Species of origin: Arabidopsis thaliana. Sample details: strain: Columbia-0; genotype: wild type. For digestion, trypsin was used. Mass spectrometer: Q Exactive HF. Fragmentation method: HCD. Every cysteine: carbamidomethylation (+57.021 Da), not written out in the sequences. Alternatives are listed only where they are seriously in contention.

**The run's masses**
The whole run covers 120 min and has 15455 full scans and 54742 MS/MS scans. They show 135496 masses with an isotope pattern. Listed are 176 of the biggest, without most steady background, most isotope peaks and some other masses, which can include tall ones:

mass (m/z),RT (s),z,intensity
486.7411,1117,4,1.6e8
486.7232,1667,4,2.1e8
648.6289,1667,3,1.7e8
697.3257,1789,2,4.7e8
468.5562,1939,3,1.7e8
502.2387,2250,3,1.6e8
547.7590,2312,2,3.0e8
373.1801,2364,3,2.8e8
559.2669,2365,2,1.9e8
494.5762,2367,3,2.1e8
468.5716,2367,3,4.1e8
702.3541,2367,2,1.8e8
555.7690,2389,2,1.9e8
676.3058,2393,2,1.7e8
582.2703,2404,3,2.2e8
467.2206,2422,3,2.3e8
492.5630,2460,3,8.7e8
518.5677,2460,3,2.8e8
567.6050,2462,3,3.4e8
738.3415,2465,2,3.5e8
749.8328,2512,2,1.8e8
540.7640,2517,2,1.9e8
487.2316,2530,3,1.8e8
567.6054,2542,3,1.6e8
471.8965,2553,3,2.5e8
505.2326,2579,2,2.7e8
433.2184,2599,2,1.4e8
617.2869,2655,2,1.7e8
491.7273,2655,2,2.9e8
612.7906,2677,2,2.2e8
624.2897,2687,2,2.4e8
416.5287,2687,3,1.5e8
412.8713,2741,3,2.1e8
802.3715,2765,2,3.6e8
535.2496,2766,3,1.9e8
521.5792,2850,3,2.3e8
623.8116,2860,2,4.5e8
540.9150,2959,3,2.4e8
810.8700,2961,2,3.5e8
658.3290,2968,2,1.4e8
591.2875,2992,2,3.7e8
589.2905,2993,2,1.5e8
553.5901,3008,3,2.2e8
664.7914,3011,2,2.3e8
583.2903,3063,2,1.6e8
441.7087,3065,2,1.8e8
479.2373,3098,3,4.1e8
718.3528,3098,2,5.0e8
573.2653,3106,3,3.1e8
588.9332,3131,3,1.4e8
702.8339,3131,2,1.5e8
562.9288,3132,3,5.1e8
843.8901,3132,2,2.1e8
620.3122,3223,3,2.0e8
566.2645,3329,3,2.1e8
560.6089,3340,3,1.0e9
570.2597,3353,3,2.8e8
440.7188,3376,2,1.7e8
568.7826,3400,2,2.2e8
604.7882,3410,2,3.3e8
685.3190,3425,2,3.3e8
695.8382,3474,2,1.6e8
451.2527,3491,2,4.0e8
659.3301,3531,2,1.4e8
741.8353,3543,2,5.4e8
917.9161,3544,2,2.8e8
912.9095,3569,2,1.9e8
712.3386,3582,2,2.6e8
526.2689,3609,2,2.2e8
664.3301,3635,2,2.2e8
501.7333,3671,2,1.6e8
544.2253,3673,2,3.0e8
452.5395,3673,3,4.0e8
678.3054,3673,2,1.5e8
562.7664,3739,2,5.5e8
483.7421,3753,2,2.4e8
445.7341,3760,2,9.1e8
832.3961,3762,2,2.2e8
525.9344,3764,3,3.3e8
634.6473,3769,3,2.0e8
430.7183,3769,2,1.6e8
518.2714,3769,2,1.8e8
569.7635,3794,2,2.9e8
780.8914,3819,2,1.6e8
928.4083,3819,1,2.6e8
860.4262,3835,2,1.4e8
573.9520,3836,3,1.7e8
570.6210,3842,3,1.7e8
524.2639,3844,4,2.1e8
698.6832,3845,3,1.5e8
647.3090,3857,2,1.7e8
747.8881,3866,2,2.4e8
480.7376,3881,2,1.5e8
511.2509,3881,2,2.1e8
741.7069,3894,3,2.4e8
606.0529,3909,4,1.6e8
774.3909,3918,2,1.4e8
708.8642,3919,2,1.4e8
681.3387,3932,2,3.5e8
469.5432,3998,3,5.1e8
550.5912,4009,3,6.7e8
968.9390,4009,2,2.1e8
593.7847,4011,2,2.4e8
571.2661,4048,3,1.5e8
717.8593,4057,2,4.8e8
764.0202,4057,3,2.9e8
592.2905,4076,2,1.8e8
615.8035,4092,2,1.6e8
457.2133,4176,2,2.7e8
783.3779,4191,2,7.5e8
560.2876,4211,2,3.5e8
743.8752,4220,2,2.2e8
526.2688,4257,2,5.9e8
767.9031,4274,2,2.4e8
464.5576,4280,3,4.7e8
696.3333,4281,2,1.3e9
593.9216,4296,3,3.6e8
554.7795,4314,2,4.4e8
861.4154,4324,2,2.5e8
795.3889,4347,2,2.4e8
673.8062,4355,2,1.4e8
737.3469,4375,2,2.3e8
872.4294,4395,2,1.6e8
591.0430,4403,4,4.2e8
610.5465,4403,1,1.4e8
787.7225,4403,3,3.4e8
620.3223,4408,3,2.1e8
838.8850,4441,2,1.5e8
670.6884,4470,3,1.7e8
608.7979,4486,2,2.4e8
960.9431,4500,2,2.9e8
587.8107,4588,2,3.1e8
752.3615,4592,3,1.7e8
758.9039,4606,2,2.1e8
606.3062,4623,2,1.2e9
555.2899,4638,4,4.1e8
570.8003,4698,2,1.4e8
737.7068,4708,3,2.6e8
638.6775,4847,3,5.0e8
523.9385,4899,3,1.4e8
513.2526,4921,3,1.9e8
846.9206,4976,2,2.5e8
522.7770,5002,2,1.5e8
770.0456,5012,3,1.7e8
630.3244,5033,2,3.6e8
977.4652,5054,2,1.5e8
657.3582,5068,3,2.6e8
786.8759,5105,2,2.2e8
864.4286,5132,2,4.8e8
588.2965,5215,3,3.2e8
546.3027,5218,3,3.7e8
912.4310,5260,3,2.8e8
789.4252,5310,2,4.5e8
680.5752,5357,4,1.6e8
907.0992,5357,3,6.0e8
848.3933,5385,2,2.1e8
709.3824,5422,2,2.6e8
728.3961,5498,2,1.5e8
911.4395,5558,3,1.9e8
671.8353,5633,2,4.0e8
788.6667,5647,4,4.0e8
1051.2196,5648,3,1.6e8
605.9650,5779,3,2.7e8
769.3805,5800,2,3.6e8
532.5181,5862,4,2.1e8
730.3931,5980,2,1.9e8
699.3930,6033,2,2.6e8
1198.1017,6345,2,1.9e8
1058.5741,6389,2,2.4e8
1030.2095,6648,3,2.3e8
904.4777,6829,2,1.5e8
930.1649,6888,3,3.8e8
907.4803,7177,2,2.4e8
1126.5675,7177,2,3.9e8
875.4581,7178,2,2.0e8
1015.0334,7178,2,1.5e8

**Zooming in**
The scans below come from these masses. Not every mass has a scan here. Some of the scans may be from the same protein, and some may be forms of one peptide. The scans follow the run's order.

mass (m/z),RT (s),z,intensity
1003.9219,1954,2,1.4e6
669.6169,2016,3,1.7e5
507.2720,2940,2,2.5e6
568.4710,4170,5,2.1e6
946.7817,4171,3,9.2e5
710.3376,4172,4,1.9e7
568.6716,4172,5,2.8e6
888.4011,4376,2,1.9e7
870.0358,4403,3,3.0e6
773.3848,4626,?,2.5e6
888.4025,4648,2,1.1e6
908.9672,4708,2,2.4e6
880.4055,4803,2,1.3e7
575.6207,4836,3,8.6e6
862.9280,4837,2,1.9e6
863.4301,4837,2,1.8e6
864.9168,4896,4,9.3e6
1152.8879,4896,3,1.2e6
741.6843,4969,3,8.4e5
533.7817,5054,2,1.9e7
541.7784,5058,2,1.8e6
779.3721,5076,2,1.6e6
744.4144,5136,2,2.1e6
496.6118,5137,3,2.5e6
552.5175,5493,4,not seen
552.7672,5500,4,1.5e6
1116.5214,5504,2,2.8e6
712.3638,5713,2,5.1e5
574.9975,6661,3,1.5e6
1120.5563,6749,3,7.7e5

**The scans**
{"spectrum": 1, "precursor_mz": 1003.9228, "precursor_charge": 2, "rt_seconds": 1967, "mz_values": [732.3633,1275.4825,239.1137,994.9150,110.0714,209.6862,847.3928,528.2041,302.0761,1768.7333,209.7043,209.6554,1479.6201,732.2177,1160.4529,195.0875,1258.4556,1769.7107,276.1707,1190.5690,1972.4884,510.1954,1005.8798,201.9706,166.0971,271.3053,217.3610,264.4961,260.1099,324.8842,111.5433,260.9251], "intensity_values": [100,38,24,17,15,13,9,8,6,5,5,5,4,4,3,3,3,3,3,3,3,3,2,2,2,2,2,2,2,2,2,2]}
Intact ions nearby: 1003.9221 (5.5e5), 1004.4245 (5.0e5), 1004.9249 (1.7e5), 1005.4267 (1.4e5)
Peak identities: imm H (110.0714), b2 (239.1137), y2 (276.1707), b5-H2O (510.1954), b5 (528.2041), y7 (732.3633), y8 (847.3928), prec-H2O(2+) (994.9150), b10 (1160.4529), y11 (1190.5690), b11 (1275.4825), y16 (1768.7333)
Putative peptide: HTSSDCEETLDPSTGNTR (confidence 0.90)
Protein: AT5g35440/MOK9_2 (NOT10, Q93ZI7)

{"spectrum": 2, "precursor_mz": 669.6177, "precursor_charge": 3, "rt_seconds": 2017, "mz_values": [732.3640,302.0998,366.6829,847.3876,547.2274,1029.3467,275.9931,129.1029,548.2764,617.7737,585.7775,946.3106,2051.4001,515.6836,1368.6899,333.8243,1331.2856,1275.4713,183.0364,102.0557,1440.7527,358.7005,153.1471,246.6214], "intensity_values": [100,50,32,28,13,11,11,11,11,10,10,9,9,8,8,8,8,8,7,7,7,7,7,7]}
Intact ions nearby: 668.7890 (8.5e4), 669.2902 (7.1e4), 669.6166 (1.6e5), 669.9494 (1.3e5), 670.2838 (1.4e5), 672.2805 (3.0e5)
The same neutral mass as scan 1, in a different charge state. Shared peaks include scan 1's b11, y7 and y8.
Peak identities: imm E (102.0557), y7(2+) (366.6829), y5 (548.2764), y7 (732.3640), y8 (847.3876), b8 (946.3106), b9-H2O (1029.3467), b11 (1275.4713)
Putative peptide: HTSSDCEETLDPSTGNTR (confidence 0.60)
Protein: AT5g35440/MOK9_2 (NOT10, Q93ZI7), if the peptide is right

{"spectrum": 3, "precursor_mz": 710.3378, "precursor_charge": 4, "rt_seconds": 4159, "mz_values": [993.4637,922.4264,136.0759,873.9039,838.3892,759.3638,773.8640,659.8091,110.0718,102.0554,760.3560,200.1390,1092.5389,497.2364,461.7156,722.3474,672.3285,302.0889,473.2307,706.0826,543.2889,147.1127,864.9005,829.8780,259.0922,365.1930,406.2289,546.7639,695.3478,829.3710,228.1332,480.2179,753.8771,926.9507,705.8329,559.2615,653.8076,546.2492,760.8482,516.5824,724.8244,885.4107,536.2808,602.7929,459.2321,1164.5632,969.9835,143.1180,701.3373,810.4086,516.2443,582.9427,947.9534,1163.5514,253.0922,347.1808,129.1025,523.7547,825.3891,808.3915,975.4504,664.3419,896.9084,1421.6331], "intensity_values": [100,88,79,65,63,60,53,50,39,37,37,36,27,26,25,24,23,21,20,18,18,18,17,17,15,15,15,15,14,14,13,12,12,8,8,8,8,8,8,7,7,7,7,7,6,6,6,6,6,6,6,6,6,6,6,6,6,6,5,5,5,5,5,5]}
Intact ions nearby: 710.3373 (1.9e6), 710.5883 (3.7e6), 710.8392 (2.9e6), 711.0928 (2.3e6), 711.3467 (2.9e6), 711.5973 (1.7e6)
Peak identities: imm E (102.0554), imm H (110.0718), y1-H2O (129.1025), imm Y (136.0759), y1 (147.1127), a2 (200.1390), b2 (228.1332), int(HD) (253.0922), int(EE) (259.0922), b3-H2O (347.1808), b3 (365.1930), y4 (406.2289), y8(2+) (461.7156), b9(2+) (473.2307), b4 (480.2179), y9(2+) (497.2364), b15(3+) (516.2443), b15(3+) isotope (516.5824), b10(2+) (523.7547), y5 (543.2889), y10(2+) (546.7639), b16(3+) (559.2615), b17(3+) (582.9427), b12(2+) (602.7929), b13(2+) (659.8091), b6 (664.3419), y6 (672.3285), prec-H2O(4+) (705.8329), prec-NH3(4+) (706.0826), y7 (759.3638), b15(2+) (773.8640), b8 (808.3915), y24(3+) (825.3891), b16-H2O(2+) (829.3710), b16-NH3(2+) (829.8780), b16(2+) (838.3892), b17-H2O(2+) (864.9005), b17(2+) (873.9039), y17(2+) (896.9084), y8 (922.4264), y9-H2O (975.4504), y9 (993.4637), y10 (1092.5389), y11 (1163.5514), y11 isotope (1164.5632), y13 (1421.6331)
Putative peptide: NLHDALSGHTSANVEEAVAYSEHSATK (confidence 0.99)
Protein: Elongator complex protein 3 (HAG3, Q93ZR1)

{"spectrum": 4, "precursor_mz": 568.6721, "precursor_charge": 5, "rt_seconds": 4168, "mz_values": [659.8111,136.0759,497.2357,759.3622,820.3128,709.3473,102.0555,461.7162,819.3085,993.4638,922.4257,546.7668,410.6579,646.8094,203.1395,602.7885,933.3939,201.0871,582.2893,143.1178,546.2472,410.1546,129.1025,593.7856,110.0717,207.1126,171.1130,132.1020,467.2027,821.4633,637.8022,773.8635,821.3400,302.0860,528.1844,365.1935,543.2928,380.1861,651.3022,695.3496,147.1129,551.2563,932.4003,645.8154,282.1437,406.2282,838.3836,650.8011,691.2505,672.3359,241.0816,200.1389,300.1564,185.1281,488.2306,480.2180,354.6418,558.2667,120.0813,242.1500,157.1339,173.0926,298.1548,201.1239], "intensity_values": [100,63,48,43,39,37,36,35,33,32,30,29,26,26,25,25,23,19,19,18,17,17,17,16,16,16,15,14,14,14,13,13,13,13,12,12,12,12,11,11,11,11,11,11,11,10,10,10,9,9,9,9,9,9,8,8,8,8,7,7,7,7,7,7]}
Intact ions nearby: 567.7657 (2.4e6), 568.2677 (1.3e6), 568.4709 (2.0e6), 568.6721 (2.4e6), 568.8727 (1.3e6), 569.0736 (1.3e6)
Peak identities: imm E (102.0555), imm H (110.0717), y1-H2O (129.1025), imm Y (136.0759), int(AV-CO) (143.1178), y1 (147.1129), int(AL-CO) (157.1339), int(AV) (171.1130), int(AT) (173.0926), int(AL) (185.1281), a2 (200.1389), int(EA) (201.0871), int(LS) (201.1239), int(AVA) (242.1500), int(DAL) (300.1564), b3 (365.1935), y7(2+) (380.1861), y4 (406.2282), y8(2+) (461.7162), b4 (480.2180), y9-H2O(2+) (488.2306), y9(2+) (497.2357), y5 (543.2928), y10(2+) (546.7668), b5 (551.2563), b11-H2O(2+) (558.2667), y11(2+) (582.2893), b12-H2O(2+) (593.7856), b12(2+) (602.7885), y12-H2O(2+) (637.8022), y12(2+) (646.8094), b13-H2O(2+) (650.8011), b13-NH3(2+) (651.3022), b13(2+) (659.8111), y6 (672.3359), b14(2+) (709.3473), y7 (759.3622), b15(2+) (773.8635), b16(2+) (838.3836), y8 (922.4257), y9 (993.4638)
Putative peptide: NLHDALSGHTSANVEEAVAYSEHSATK isolated at M+1 (confidence 0.99)
Protein: Elongator complex protein 3 (HAG3, Q93ZR1)

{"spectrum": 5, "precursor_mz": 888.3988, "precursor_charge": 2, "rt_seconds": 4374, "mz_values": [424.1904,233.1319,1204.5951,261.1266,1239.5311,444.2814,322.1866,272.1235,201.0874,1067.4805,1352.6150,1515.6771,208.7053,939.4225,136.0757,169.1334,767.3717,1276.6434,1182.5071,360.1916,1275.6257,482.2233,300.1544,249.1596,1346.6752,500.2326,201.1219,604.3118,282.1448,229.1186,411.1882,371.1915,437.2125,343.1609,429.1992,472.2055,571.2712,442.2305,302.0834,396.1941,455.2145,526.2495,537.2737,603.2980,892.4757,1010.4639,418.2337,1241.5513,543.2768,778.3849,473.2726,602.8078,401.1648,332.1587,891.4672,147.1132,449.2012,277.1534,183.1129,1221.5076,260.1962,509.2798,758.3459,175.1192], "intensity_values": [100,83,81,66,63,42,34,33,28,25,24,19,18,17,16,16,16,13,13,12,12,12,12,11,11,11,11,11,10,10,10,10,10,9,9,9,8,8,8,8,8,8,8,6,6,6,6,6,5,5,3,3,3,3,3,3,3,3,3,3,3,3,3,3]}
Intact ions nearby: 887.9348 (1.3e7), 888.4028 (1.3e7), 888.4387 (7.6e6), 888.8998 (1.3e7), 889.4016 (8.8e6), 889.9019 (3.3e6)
Peak identities: imm Y (136.0757), y1 (147.1132), int(SL-H2O) (183.1129), int(SL) (201.1219), a2 (233.1319), int(IY-CO) (249.1596), y2 (260.1962), b2 (261.1266), int(IY) (277.1534), int(LGDG) (343.1609), b3-CH4SO (360.1916), a3 (396.1941), b3 (424.1904), y4 (444.2814), int(YLGD) (449.2012), b4-CH4SO (473.2726), a4 (509.2798), b4 (537.2737), y5 (604.3118), y14(2+) (758.3459), y6 (767.3717), y8 (939.4225), y9 (1010.4639), y10 (1067.4805), y11 (1182.5071), y12 (1239.5311), y13 (1352.6150), y14 (1515.6771)
Putative peptide: M(ox)IYLGDGAGDYCPSLK (confidence 0.99)
Protein: Inorganic pyrophosphatase 1 (PS2, Q67YC0)
Likely also present: EVAEAAPSEINNIDFR [z=2] - y1 (175.1192), b2 (229.1186), b3 (300.1544), y2 (322.1866), b4 (429.1992), y3 (437.2125), b5 (500.2326), b6 (571.2712), y6 (778.3849), y7 (891.4672), y10 (1204.5951), y11 (1275.6257), y12 (1346.6752)

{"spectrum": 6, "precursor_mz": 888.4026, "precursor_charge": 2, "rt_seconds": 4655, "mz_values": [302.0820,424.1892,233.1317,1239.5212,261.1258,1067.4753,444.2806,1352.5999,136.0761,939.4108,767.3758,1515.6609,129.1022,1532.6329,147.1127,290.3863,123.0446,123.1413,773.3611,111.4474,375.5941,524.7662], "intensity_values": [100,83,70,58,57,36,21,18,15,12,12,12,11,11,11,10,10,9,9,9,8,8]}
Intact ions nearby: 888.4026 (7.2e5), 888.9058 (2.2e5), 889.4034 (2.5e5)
The same precursor as scan 5, but 5 min later. Shared peaks include scan 5's y1, y4, y6, y8, y10, y12, y13 and y14.
Peak identities: y1-H2O (129.1022), imm Y (136.0761), y1 (147.1127), a2 (233.1317), b2 (261.1258), b3 (424.1892), y4 (444.2806), y6 (767.3758), y8 (939.4108), y10 (1067.4753), y12 (1239.5212), y13 (1352.5999), y14 (1515.6609)
Putative peptide: M(ox)IYLGDGAGDYCPSLK (confidence 0.99)
Protein: Inorganic pyrophosphatase 1 (PS2, Q67YC0)

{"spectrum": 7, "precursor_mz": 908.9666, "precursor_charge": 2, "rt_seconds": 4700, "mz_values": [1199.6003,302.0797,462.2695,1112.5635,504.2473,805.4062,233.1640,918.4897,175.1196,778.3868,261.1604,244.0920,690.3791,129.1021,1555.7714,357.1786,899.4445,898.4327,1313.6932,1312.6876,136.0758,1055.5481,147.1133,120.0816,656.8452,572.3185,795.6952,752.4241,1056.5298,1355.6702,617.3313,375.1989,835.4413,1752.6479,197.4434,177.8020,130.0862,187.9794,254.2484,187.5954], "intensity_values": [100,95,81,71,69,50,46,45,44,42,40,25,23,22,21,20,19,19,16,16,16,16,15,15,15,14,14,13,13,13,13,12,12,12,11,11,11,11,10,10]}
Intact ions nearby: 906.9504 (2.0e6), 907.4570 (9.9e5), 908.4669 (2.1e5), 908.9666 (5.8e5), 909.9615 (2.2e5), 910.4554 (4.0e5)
Peak identities: imm F (120.0816), y1 (175.1196), a2 (233.1640), int(NE) (244.0920), b2 (261.1604), int(INE) (357.1786), b3 (375.1989), y4 (462.2695), b4 (504.2473), b5 (617.3313), y12(2+) (656.8452), y6 (690.3791), y14(2+) (778.3868), y7 (805.4062), b8 (898.4327), y8 (918.4897), y9 (1055.5481), y10 (1112.5635), y11 (1199.6003), y12 (1312.6876), y12 isotope (1313.6932), y14 (1555.7714)
Putative peptide: FINELSGHIDLDSTVR isolated at M+1 (confidence 0.99)
Protein: TBC1 domain family member 15 (At5g52580, F4KG91)

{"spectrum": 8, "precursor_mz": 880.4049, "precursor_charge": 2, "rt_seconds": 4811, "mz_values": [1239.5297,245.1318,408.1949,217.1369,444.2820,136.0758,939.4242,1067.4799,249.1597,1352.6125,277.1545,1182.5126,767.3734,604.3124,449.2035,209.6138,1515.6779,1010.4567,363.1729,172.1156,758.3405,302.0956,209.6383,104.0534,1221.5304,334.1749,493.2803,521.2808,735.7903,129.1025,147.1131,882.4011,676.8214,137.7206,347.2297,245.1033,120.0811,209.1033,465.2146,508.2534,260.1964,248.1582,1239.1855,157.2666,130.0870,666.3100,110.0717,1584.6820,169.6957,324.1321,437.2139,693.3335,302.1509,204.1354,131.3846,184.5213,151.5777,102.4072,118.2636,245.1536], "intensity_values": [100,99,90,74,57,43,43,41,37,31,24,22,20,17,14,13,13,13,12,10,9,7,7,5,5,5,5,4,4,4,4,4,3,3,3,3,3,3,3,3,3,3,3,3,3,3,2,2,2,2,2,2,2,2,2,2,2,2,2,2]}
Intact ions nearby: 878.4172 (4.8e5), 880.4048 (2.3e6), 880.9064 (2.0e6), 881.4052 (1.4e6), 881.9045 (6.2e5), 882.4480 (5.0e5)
Against scan 5, this peptide measures about 15.99 Da lighter. The peaks in common include scan 5's y8, y9, y10, y11, y12, y13, y14 and y14(2+). Moved by the same mass: scan 5's b2 to 245.1318, b3 to 408.1949, b4 to 521.2808.
Peak identities: imm M (104.0534), y1-H2O (129.1025), y1-NH3 (130.0870), imm Y (136.0758), y1 (147.1131), a2 (217.1369), b2 (245.1318), int(IY-CO) (249.1597), y2 (260.1964), int(IY) (277.1545), int(YLG) (334.1749), y3 (347.2297), b3 (408.1949), y4 (444.2820), int(YLGD) (449.2035), a4 (493.2803), b4 (521.2808), y5 (604.3124), b6 (693.3335), y14(2+) (758.3405), y6 (767.3734), y7 (882.4011), y8 (939.4242), y9 (1010.4567), y10 (1067.4799), y11 (1182.5126), y12-H2O (1221.5304), y12 (1239.5297), y13 (1352.6125), y14 (1515.6779)
Putative peptide: MIYLGDGAGDYCPSLK (confidence 0.99)
Protein: Inorganic pyrophosphatase 1 (PS2, Q67YC0)

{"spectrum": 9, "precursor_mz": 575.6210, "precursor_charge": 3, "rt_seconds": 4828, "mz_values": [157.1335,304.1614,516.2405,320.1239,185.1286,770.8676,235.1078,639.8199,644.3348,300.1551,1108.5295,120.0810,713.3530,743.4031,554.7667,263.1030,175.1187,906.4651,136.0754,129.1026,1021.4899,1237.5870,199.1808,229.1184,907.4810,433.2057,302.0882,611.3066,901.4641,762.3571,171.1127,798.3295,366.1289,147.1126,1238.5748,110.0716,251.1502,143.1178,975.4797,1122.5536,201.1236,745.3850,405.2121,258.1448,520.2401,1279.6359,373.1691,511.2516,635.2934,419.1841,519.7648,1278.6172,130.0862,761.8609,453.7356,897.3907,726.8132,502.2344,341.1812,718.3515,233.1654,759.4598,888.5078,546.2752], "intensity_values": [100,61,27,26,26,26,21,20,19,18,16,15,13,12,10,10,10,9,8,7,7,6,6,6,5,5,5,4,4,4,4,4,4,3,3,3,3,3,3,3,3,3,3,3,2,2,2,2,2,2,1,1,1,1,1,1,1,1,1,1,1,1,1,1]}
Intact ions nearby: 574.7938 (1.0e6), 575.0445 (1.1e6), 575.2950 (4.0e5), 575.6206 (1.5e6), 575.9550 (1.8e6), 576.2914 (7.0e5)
Peak identities: imm F (120.0810), imm Y (136.0754), int(GL-CO) (143.1178), a2 (157.1335), int(GL) (171.1127), y1 (175.1187), b2 (185.1286), int(LS) (201.1236), int(ID) (229.1184), int(DF-CO) (235.1078), int(GLS) (258.1448), int(DF) (263.1030), b3 (300.1551), y2 (304.1614), int(DFG) (320.1239), int(KPD) (341.1812), int(SDY) (366.1289), int(GLSD) (373.1691), int(FGLS) (405.2121), y3 (419.1841), int(IDFG) (433.2057), y7(2+) (453.7356), y8(2+) (511.2516), y4 (516.2405), y9(2+) (554.7667), y10(2+) (611.3066), y11(2+) (639.8199), y5 (644.3348), y12(2+) (713.3530), y6 (743.4031), y13-H2O(2+) (761.8609), y13-NH3(2+) (762.3571), y13(2+) (770.8676), y7 (906.4651), y8 (1021.4899), y9 (1108.5295)
Putative peptide: AIDFGLSDYVKPDER (confidence 0.99)
Protein: CDPK-related kinase 1 (CRK1, O80673)

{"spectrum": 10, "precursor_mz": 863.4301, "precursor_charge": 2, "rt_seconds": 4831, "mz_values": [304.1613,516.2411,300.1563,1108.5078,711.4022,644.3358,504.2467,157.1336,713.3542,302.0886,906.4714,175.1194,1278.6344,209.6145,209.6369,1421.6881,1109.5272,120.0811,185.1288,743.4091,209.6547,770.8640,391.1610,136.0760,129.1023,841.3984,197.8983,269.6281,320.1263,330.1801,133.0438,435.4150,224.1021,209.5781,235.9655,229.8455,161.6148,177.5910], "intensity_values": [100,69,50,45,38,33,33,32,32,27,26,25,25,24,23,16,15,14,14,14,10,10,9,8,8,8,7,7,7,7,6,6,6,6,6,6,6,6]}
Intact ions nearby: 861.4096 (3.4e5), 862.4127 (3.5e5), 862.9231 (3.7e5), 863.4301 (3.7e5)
Peak identities: imm F (120.0811), imm Y (136.0760), a2 (157.1336), y1 (175.1194), b2 (185.1288), b3 (300.1563), y2 (304.1613), int(DFG) (320.1263), b5 (504.2467), y4 (516.2411), y5 (644.3358), y12(2+) (713.3542), y6 (743.4091), y13(2+) (770.8640), y7 (906.4714), y11 (1278.6344), b13 (1421.6881)
Putative peptide: AIDFGLSDYVKPDER isolated at M+1 (confidence 0.99)
Protein: CDPK-related kinase 1 (CRK1, O80673)

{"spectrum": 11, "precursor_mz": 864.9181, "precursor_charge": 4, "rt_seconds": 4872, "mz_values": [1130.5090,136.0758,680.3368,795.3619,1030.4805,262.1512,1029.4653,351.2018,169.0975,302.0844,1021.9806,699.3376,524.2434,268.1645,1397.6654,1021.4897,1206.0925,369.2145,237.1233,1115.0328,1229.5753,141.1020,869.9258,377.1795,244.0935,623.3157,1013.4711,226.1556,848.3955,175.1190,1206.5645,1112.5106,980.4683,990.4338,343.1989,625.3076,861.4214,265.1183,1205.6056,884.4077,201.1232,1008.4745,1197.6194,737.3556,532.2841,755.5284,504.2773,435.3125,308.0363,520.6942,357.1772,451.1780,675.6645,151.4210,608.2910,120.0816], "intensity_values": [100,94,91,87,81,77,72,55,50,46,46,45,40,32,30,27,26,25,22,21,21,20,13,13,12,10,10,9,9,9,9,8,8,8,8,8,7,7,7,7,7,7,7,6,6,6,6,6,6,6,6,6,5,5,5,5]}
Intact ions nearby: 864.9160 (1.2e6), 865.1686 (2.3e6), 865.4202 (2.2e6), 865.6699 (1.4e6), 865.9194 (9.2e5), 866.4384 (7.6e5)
Peak identities: imm F (120.0816), imm Y (136.0758), int(PA-CO) (141.1020), int(PA) (169.0975), y1 (175.1190), int(VT) (201.1232), int(PK) (226.1556), int(TY-CO) (237.1233), b2 (244.0935), y2 (262.1512), int(TY) (265.1183), int(PAV) (268.1645), b3 (357.1772), int(TPAV) (369.2145), y3 (377.1795), int(TYAD) (451.1780), y4 (524.2434), b11(2+) (608.2910), y5 (623.3157), y6 (680.3368), y13(2+) (699.3376), y7 (795.3619), y8-H2O (848.3955), b16-NH3(2+) (861.4214), b16(2+) (869.9258), b9 (990.4338), b19-H2O(2+) (1021.4897), b19-NH3(2+) (1021.9806), y9 (1029.4653), b19(2+) (1030.4805), y10-H2O (1112.5106), y10 (1130.5090), b23-H2O(2+) (1205.6056), b23-NH3(2+) (1206.0925), y11 (1229.5753), y13 (1397.6654)
Putative peptide: QDITDKDSSPKPITPDYGTPAVTYADGVFDSR (confidence 0.99)
Protein: Alpha/beta-Hydrolases superfamily protein (MAB16.20, F4K2Y3)

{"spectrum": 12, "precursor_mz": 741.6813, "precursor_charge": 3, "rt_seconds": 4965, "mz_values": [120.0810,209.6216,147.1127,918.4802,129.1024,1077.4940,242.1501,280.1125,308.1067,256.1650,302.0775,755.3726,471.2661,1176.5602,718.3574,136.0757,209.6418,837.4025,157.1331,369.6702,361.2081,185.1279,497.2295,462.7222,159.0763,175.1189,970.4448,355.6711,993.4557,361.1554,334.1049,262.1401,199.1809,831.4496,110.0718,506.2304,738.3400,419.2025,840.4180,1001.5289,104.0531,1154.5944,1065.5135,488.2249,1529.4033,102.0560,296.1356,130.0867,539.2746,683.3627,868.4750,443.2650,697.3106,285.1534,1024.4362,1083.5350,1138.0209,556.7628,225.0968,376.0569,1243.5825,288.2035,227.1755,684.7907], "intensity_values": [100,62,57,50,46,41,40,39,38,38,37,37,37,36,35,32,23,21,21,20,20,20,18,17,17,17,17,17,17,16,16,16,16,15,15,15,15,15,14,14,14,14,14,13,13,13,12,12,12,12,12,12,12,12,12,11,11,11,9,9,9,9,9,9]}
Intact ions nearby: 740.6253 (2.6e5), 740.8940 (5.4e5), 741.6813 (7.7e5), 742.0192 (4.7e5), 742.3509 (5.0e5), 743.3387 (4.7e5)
Peak identities: imm E (102.0560), imm M (104.0531), imm H (110.0718), imm F (120.0810), y1-H2O (129.1024), y1-NH3 (130.0867), y1 (147.1127), b2 (159.0763), y2 (262.1401), b3 (296.1356), y3 (361.2081), b7(2+) (369.6702), b8(2+) (419.2025), b9(2+) (462.7222), b10-H2O(2+) (497.2295), b10(2+) (506.2304), y6 (718.3574), b7 (738.3400), y7 (831.4496), b8 (837.4025), y8 (918.4802), b10-H2O (993.4557), y9 (1065.5135)
Putative peptide: GTHSHAFVSSFM(ox)SLDEIVDK (confidence 0.99)
Protein: Nicotinate phosphoribosyltransferase 1 (NAPRT1, Q8RWM2)

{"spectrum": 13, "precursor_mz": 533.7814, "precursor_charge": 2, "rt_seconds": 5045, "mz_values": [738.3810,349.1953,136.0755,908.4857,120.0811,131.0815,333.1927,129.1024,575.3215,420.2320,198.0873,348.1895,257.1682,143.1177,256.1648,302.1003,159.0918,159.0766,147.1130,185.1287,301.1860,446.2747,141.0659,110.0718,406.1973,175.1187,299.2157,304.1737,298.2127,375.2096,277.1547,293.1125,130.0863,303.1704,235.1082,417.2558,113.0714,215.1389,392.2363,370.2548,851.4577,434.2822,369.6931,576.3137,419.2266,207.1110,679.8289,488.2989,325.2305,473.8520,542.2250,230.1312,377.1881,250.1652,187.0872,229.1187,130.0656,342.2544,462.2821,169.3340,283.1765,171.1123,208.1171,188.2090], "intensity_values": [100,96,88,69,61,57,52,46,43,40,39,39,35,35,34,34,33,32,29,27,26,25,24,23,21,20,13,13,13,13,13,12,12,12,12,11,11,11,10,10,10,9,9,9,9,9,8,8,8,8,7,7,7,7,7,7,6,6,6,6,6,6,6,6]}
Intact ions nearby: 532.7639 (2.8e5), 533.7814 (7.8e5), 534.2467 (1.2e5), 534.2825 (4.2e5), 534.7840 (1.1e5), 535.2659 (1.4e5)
Peak identities: y1-H2O (129.1024), y1-NH3 (130.0863), a2 (131.0815), imm Y (136.0755), b2-H2O (141.0659), int(GL-CO) (143.1177), y1 (147.1130), b2 (159.0766), imm W (159.0918), int(GL) (171.1123), b3-H2O (198.0873), int(LY) (277.1547), int(YE) (293.1125), y2 (333.1927), y5(2+) (369.6931), int(LYE) (406.1973), y3 (446.2747), y4 (575.3215), y5 (738.3810), y6 (851.4577), y7 (908.4857)
Putative peptide: GTGLYELWK (confidence 0.99)
Protein: Elongator complex protein 3 (HAG3, Q93ZR1)

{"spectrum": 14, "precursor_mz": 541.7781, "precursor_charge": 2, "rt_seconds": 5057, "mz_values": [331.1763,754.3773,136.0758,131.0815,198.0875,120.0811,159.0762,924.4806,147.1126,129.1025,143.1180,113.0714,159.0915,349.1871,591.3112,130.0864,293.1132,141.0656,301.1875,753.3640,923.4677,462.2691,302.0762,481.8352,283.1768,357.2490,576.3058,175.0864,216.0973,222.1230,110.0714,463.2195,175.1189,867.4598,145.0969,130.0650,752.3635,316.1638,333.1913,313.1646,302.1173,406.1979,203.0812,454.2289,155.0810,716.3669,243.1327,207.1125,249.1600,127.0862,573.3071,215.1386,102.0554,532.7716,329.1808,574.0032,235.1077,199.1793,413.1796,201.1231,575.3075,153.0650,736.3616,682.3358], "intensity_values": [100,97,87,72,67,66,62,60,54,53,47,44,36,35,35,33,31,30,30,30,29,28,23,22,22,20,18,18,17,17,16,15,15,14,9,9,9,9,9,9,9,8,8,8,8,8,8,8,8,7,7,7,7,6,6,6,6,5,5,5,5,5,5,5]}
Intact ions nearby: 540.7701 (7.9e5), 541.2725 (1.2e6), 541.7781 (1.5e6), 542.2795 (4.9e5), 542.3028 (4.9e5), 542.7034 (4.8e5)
Compared with scan 13, the neutral mass is about 15.99 Da heavier. Recurring here: that scan's b2 and y1. Moved by the same mass: scan 13's y2 to 349.1871, y3 to 462.2691, y4 to 591.3112, y5 to 754.3773, y6 to 867.4598.
Peak identities: imm E (102.0554), y1-H2O (129.1025), y1-NH3 (130.0864), a2 (131.0815), imm Y (136.0758), b2-H2O (141.0656), y1 (147.1126), b2 (159.0762), imm W (159.0915), b3-H2O (198.0875), int(EL-CO) (215.1386), b3 (216.0973), int(EL) (243.1327), int(YE) (293.1132), a4 (301.1875), int(LW(ox)) (316.1638), b4 (329.1808), y2-H2O (331.1763), y2 (349.1871), int(LYE) (406.1979), y7-NH3(2+) (454.2289), y3 (462.2691), int(GLYE) (463.2195), prec-H2O(2+) (532.7716), y4-H2O (573.3071), y4 (591.3112), b7-H2O (716.3669), y5-H2O (736.3616), y5 (754.3773), y6 (867.4598), y7 (924.4806)
Putative peptide: GTGLYELW(ox)K (confidence 0.75)
Protein: Elongator complex protein 3 (HAG3, Q93ZR1), if the peptide is right

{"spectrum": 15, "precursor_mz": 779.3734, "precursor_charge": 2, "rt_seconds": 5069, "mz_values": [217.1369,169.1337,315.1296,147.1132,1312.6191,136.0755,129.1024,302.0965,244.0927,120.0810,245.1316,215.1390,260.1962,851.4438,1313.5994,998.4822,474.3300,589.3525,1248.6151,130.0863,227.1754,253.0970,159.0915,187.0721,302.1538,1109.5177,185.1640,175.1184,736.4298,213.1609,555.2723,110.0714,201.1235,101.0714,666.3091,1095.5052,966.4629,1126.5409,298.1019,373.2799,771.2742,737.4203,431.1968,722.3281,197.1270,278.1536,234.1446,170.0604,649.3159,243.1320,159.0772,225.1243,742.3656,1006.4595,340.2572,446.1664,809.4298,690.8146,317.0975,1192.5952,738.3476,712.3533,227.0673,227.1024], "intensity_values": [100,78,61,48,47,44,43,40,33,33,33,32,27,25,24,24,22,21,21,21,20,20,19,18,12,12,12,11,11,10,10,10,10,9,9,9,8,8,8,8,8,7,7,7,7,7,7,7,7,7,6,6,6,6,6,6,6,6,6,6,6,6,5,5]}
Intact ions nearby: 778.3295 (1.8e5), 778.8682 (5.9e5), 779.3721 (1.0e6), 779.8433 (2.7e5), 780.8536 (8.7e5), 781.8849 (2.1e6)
Peak identities: imm Q (101.0714), imm F (120.0810), y1-H2O (129.1024), y1-NH3 (130.0863), y1 (147.1132), int(GE-CO) (159.0772), int(GE) (187.0721), int(TL-H2O) (197.1270), int(TL) (215.1390), a2 (217.1369), int(LL) (227.1754), b2 (245.1316), y2 (260.1962), b3 (302.1538), int(GEQ) (315.1296), y3 (373.2799), b4 (431.1968), int(MGEQ) (446.1664), y4 (474.3300), y9-NH3(2+) (555.2723), y5 (589.3525), y12(2+) (722.3281), y6 (736.4298), y7 (851.4438), y8 (998.4822), y9-NH3 (1109.5177), y9 (1126.5409), y11-CH4SO (1248.6151), y11 (1312.6191)
Putative peptide: IMGEQM(ox)DFDTLLK isolated at M+1 (confidence 0.99)
Protein: TBC1 domain family member 15 (At5g52580, F4KG91)

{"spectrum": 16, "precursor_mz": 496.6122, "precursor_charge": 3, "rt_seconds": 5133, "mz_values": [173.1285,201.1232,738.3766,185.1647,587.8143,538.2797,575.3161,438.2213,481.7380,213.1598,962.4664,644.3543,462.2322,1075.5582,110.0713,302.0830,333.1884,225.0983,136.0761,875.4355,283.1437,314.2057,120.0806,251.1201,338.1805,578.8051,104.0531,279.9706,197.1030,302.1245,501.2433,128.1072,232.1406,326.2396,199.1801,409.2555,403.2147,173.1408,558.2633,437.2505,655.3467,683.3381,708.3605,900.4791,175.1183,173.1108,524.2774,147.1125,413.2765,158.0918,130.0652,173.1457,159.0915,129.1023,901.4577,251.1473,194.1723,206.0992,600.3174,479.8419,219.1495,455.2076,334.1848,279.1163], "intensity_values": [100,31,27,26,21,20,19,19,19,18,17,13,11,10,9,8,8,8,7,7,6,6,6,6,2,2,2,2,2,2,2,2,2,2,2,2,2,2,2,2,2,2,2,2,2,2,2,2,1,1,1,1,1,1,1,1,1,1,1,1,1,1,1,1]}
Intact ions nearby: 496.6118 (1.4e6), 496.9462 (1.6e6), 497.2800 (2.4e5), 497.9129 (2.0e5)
Peak identities: imm H (110.0713), imm Y (136.0761), y1-NH3 (158.0918), a2 (173.1285), y1 (175.1183), int(IV-CO) (185.1647), int(SH-CO) (197.1030), b2 (201.1232), int(IV) (213.1598), int(SH) (225.0983), y2 (232.1406), b3 (314.2057), y3 (333.1884), int(LSH) (338.1805), b4 (413.2765), int(VLSH) (437.2505), y7(2+) (438.2213), y4 (462.2322), y8(2+) (481.7380), int(LSHY) (501.2433), y9(2+) (538.2797), y5 (575.3161), y10-H2O(2+) (578.8051), y10(2+) (587.8143), y11(2+) (644.3543), y6 (738.3766), y7 (875.4355), y8 (962.4664), y9 (1075.5582)
Putative peptide: SLIVLSHYLETGR (confidence 0.99)
Protein: Eukaryotic translation initiation factor 3 subunit K (TIF3K1, Q9SZA3)

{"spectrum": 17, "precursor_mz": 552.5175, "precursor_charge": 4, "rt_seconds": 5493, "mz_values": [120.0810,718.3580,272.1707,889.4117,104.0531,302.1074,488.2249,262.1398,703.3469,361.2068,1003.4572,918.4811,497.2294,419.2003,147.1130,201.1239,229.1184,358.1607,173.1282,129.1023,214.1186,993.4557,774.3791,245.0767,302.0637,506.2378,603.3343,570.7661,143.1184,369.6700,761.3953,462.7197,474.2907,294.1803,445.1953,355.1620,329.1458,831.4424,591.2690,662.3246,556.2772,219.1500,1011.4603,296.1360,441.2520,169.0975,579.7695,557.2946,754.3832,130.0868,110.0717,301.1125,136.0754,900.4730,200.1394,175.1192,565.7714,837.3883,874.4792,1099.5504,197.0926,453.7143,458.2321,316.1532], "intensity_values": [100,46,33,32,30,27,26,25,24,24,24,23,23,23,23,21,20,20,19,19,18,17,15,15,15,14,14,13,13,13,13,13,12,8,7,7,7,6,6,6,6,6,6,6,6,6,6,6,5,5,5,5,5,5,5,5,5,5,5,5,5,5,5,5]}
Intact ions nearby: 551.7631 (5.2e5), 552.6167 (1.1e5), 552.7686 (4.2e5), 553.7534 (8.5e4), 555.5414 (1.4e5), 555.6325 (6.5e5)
Against scan 12, the neutral mass is about 15.98 Da lighter. Shared peaks include that scan's b9(2+), b10(2+), y1, y2, y3, y6, y7 and y8.
Peak identities: imm M (104.0531), imm H (110.0717), imm F (120.0810), y1-H2O (129.1023), y1-NH3 (130.0868), y1 (147.1130), int(SL-CO) (173.1282), int(SL) (201.1239), int(LD) (229.1184), int(DE) (245.0767), y2 (262.1398), b3 (296.1360), int(LDE) (358.1607), y3 (361.2068), b7(2+) (369.6700), b8(2+) (419.2003), int(SLDE) (445.1953), b9-H2O(2+) (453.7143), b9(2+) (462.7197), y4 (474.2907), b14(3+) (497.2294), b10(2+) (506.2378), b11-H2O(2+) (570.7661), b11(2+) (579.7695), b6 (591.2690), y5 (603.3343), y6 (718.3580), y7 (831.4424), b8 (837.3883), y8-H2O (900.4730), y8 (918.4811), b10-H2O (993.4557), b10 (1011.4603)
Putative peptide: GTHSHAFVSSFMSLDEIVDK (confidence 0.99)
Protein: Nicotinate phosphoribosyltransferase 1 (NAPRT1, Q8RWM2)

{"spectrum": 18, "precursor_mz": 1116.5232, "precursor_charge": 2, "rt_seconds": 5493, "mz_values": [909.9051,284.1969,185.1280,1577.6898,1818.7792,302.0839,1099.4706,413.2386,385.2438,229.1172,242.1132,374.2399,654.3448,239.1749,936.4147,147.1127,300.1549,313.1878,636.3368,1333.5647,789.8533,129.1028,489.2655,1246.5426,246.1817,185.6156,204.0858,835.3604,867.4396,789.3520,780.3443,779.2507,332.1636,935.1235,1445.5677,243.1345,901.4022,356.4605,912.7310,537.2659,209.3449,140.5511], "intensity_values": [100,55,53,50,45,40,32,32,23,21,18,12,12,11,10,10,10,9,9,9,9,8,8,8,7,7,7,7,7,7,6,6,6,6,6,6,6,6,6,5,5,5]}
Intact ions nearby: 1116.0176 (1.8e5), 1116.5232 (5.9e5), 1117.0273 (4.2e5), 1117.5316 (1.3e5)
Peak identities: y1-H2O (129.1028), y1 (147.1127), b2 (185.1280), int(VE) (229.1172), int(PGS) (242.1132), y2 (246.1817), b3 (284.1969), int(AVE) (300.1549), y4 (374.2399), a4 (385.2438), b4 (413.2386), y5 (489.2655), b7-H2O (636.3368), b7 (654.3448), y14-H2O(2+) (780.3443), y14(2+) (789.3520), y14(2+) isotope (789.8533), y8 (835.3604), y17(2+) (909.9051), y9 (936.4147), y10 (1099.4706), y11 (1246.5426), y12 (1333.5647), y14 (1577.6898)
Putative peptide: LAVEPGSPFSFYTCGEDGAVK isolated at M+1 (confidence 0.99)
Protein: hypothetical protein (AT9943_LOCUS17854, A0A7G2F3T0)

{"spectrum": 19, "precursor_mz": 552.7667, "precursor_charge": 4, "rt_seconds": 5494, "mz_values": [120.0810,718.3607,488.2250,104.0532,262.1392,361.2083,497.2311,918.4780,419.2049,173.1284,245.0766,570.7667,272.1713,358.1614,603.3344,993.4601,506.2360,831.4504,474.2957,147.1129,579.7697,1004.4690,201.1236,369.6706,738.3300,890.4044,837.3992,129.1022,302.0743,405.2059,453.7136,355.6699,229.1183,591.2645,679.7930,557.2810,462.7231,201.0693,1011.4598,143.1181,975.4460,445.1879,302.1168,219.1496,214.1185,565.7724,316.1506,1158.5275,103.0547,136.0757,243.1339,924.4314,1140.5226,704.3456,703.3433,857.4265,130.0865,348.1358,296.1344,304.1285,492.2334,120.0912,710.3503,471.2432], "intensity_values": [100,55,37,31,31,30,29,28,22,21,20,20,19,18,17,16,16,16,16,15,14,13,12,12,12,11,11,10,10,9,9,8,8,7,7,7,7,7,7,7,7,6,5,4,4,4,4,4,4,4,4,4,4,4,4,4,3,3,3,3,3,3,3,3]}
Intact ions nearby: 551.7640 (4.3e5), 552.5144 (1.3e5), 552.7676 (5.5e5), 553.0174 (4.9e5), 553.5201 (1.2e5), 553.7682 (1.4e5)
Peak identities: imm M (104.0532), imm F (120.0810), y1-H2O (129.1022), y1-NH3 (130.0865), y1 (147.1129), int(SL-CO) (173.1284), int(SL) (201.1236), int(LD) (229.1183), int(EI) (243.1339), int(DE) (245.0766), y2 (262.1392), b3 (296.1344), int(SLD) (316.1506), int(LDE) (358.1614), y3 (361.2083), b7(2+) (369.6706), b8(2+) (419.2049), b9-H2O(2+) (453.7136), b9(2+) (462.7231), int(LDEI) (471.2432), y4 (474.2957), b14(3+) (497.2311), b10(2+) (506.2360), b11-H2O(2+) (570.7667), b11(2+) (579.7697), b6 (591.2645), y5 (603.3344), b13-H2O(2+) (679.7930), y6 (718.3607), b7 (738.3300), y7 (831.4504), b8 (837.3992), y8 (918.4780), b9 (924.4314), b10-H2O (993.4601), b10 (1011.4598), b11-H2O (1140.5226), b11 (1158.5275)
Putative peptide: GTHSHAFVSSFMSLDEIVDK isolated at M+1 (confidence 0.99)
Protein: Nicotinate phosphoribosyltransferase 1 (NAPRT1, Q8RWM2)

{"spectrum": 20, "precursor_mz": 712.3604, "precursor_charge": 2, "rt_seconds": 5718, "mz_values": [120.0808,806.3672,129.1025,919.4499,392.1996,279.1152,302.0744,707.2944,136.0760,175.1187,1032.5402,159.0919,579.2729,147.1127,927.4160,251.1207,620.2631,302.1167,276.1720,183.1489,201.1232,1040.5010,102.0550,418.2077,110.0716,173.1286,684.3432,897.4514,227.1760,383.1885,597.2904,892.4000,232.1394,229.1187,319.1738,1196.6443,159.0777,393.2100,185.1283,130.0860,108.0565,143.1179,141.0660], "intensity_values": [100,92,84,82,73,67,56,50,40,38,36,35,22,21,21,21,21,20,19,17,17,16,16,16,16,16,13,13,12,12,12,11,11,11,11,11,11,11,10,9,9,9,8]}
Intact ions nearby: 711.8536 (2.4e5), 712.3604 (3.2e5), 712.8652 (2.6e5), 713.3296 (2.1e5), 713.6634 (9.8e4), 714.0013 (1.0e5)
Peak identities: imm E (102.0550), imm F (120.0808), y1 (175.1187), int(LL) (227.1760), y2 (232.1394), a2 (251.1207), b2 (279.1152), y6-NH3(2+) (302.1167), y3 (319.1738), b3 (392.1996), y6 (620.2631), y7 (707.2944), y8 (806.3672), y9 (919.4499), y10 (1032.5402)
Putative peptide: FMLLIVSGEDSGR (confidence 0.90)
Protein: Protein STRICTOSIDINE SYNTHASE-LIKE 3 (SSL3, Q8VWF6)

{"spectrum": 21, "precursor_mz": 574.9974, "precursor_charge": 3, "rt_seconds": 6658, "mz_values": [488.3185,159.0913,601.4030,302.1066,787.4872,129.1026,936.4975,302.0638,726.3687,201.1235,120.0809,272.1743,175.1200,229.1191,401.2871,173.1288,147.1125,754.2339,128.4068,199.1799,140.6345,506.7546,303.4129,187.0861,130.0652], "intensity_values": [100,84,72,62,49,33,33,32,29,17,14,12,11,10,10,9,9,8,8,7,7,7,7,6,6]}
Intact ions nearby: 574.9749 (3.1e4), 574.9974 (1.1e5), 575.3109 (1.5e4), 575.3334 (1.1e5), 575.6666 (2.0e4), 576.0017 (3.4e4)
Peak identities: imm W (159.0913), int(LS-CO) (173.1288), y1 (175.1200), int(LS) (201.1235), y3 (401.2871), y4 (488.3185), y5 (601.4030), b6 (726.3687), y6 (787.4872), b8 (936.4975)
Putative peptide: KLPEEEPLWLSLLR (confidence 0.90)
Protein: hypothetical protein (AT9943_LOCUS17854, A0A7G2F3T0)

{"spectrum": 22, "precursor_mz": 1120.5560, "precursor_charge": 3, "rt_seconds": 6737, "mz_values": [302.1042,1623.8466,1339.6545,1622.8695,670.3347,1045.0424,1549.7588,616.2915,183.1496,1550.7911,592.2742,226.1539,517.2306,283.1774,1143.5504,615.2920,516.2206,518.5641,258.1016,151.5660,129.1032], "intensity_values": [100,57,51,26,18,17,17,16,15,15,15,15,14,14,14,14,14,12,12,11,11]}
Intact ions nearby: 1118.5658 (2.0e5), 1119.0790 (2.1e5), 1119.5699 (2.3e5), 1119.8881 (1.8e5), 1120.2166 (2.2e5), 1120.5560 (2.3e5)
Peak identities: y1-H2O (129.1032), b6 (615.2920), b6 isotope (616.2915), y10 (1339.6545), y12 (1549.7588)
Putative peptide: ALMAMPTPDFSLCLFLIPERVQM(ox)EEQFK isolated at M+2 (confidence 0.30); or WYVYSFVKEHNHDLLPEQAHYFRSHR isolated at M+1 (confidence 0.05)
The fragments do not clearly separate these candidates.
Protein: Eukaryotic translation initiation factor 3 subunit K (TIF3K1, Q9SZA3), if the peptide is right

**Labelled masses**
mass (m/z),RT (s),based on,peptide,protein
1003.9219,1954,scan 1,HTSSDCEETLDPSTGNTR,NOT10
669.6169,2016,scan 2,HTSSDCEETLDPSTGNTR (uncertain),"NOT10, if the peptide is right"
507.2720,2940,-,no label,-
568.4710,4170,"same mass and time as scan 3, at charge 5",NLHDALSGHTSANVEEAVAYSEHSATK,HAG3
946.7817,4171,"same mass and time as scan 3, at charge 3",NLHDALSGHTSANVEEAVAYSEHSATK,HAG3
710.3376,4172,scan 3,NLHDALSGHTSANVEEAVAYSEHSATK,HAG3
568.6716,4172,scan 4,NLHDALSGHTSANVEEAVAYSEHSATK isolated at M+1,HAG3
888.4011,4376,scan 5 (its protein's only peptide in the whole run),M(ox)IYLGDGAGDYCPSLK,PS2 (rests on one peptide)
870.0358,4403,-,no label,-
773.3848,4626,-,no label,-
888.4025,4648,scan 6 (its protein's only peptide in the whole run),M(ox)IYLGDGAGDYCPSLK,PS2 (rests on one peptide)
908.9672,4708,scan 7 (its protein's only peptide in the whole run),FINELSGHIDLDSTVR isolated at M+1,TBC1 domain family member 15 (F4KG91) (rests on one peptide)
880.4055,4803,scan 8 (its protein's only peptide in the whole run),MIYLGDGAGDYCPSLK,PS2 (rests on one peptide)
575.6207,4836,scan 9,AIDFGLSDYVKPDER,CRK1
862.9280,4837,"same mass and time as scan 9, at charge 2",AIDFGLSDYVKPDER,CRK1
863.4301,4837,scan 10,AIDFGLSDYVKPDER isolated at M+1,CRK1
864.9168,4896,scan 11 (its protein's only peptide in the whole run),QDITDKDSSPKPITPDYGTPAVTYADGVFDSR,MAB16.20 (rests on one peptide)
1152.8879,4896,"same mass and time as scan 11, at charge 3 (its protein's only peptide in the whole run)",QDITDKDSSPKPITPDYGTPAVTYADGVFDSR,MAB16.20 (rests on one peptide)
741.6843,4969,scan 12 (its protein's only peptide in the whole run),GTHSHAFVSSFM(ox)SLDEIVDK,NAPRT1 (rests on one peptide)
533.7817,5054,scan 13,GTGLYELWK,HAG3
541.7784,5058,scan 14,GTGLYELW(ox)K (uncertain),"HAG3, if the peptide is right"
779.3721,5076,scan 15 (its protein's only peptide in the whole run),IMGEQM(ox)DFDTLLK isolated at M+1,TBC1 domain family member 15 (F4KG91) (rests on one peptide)
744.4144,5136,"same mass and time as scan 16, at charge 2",SLIVLSHYLETGR,TIF3K1
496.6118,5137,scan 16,SLIVLSHYLETGR,TIF3K1
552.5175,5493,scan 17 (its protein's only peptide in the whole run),GTHSHAFVSSFMSLDEIVDK,NAPRT1 (rests on one peptide)
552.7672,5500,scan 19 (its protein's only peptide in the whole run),GTHSHAFVSSFMSLDEIVDK isolated at M+1,NAPRT1 (rests on one peptide)
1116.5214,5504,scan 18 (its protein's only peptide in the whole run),LAVEPGSPFSFYTCGEDGAVK isolated at M+1,hypothetical protein (A0A7G2F3T0) (rests on one peptide)
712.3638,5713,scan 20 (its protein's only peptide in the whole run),FMLLIVSGEDSGR,SSL3 (rests on one peptide)
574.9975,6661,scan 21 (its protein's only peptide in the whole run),KLPEEEPLWLSLLR,hypothetical protein (A0A7G2F3T0) (rests on one peptide)
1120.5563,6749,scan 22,ALMAMPTPDFSLCLFLIPERVQM(ox)EEQFK isolated at M+2 (only a guess),"TIF3K1, if the peptide is right"

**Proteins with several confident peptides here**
- Scans 3, 4 and 13: 2 peptides of Elongator complex protein 3 (HAG3, Q93ZR1). These scans cover residues 206-232 and 343-351 of its 565 residues. Scan 14 may belong here too.
- Scans 7 and 15: 2 peptides of TBC1 domain family member 15 (At5g52580, F4KG91). These scans cover residues 622-650 of its 690 residues.
- Scans 18 and 21: 2 peptides of hypothetical protein (AT9943_LOCUS17854, A0A7G2F3T0). These scans cover residues 150-170 and 482-495 of its 563 residues.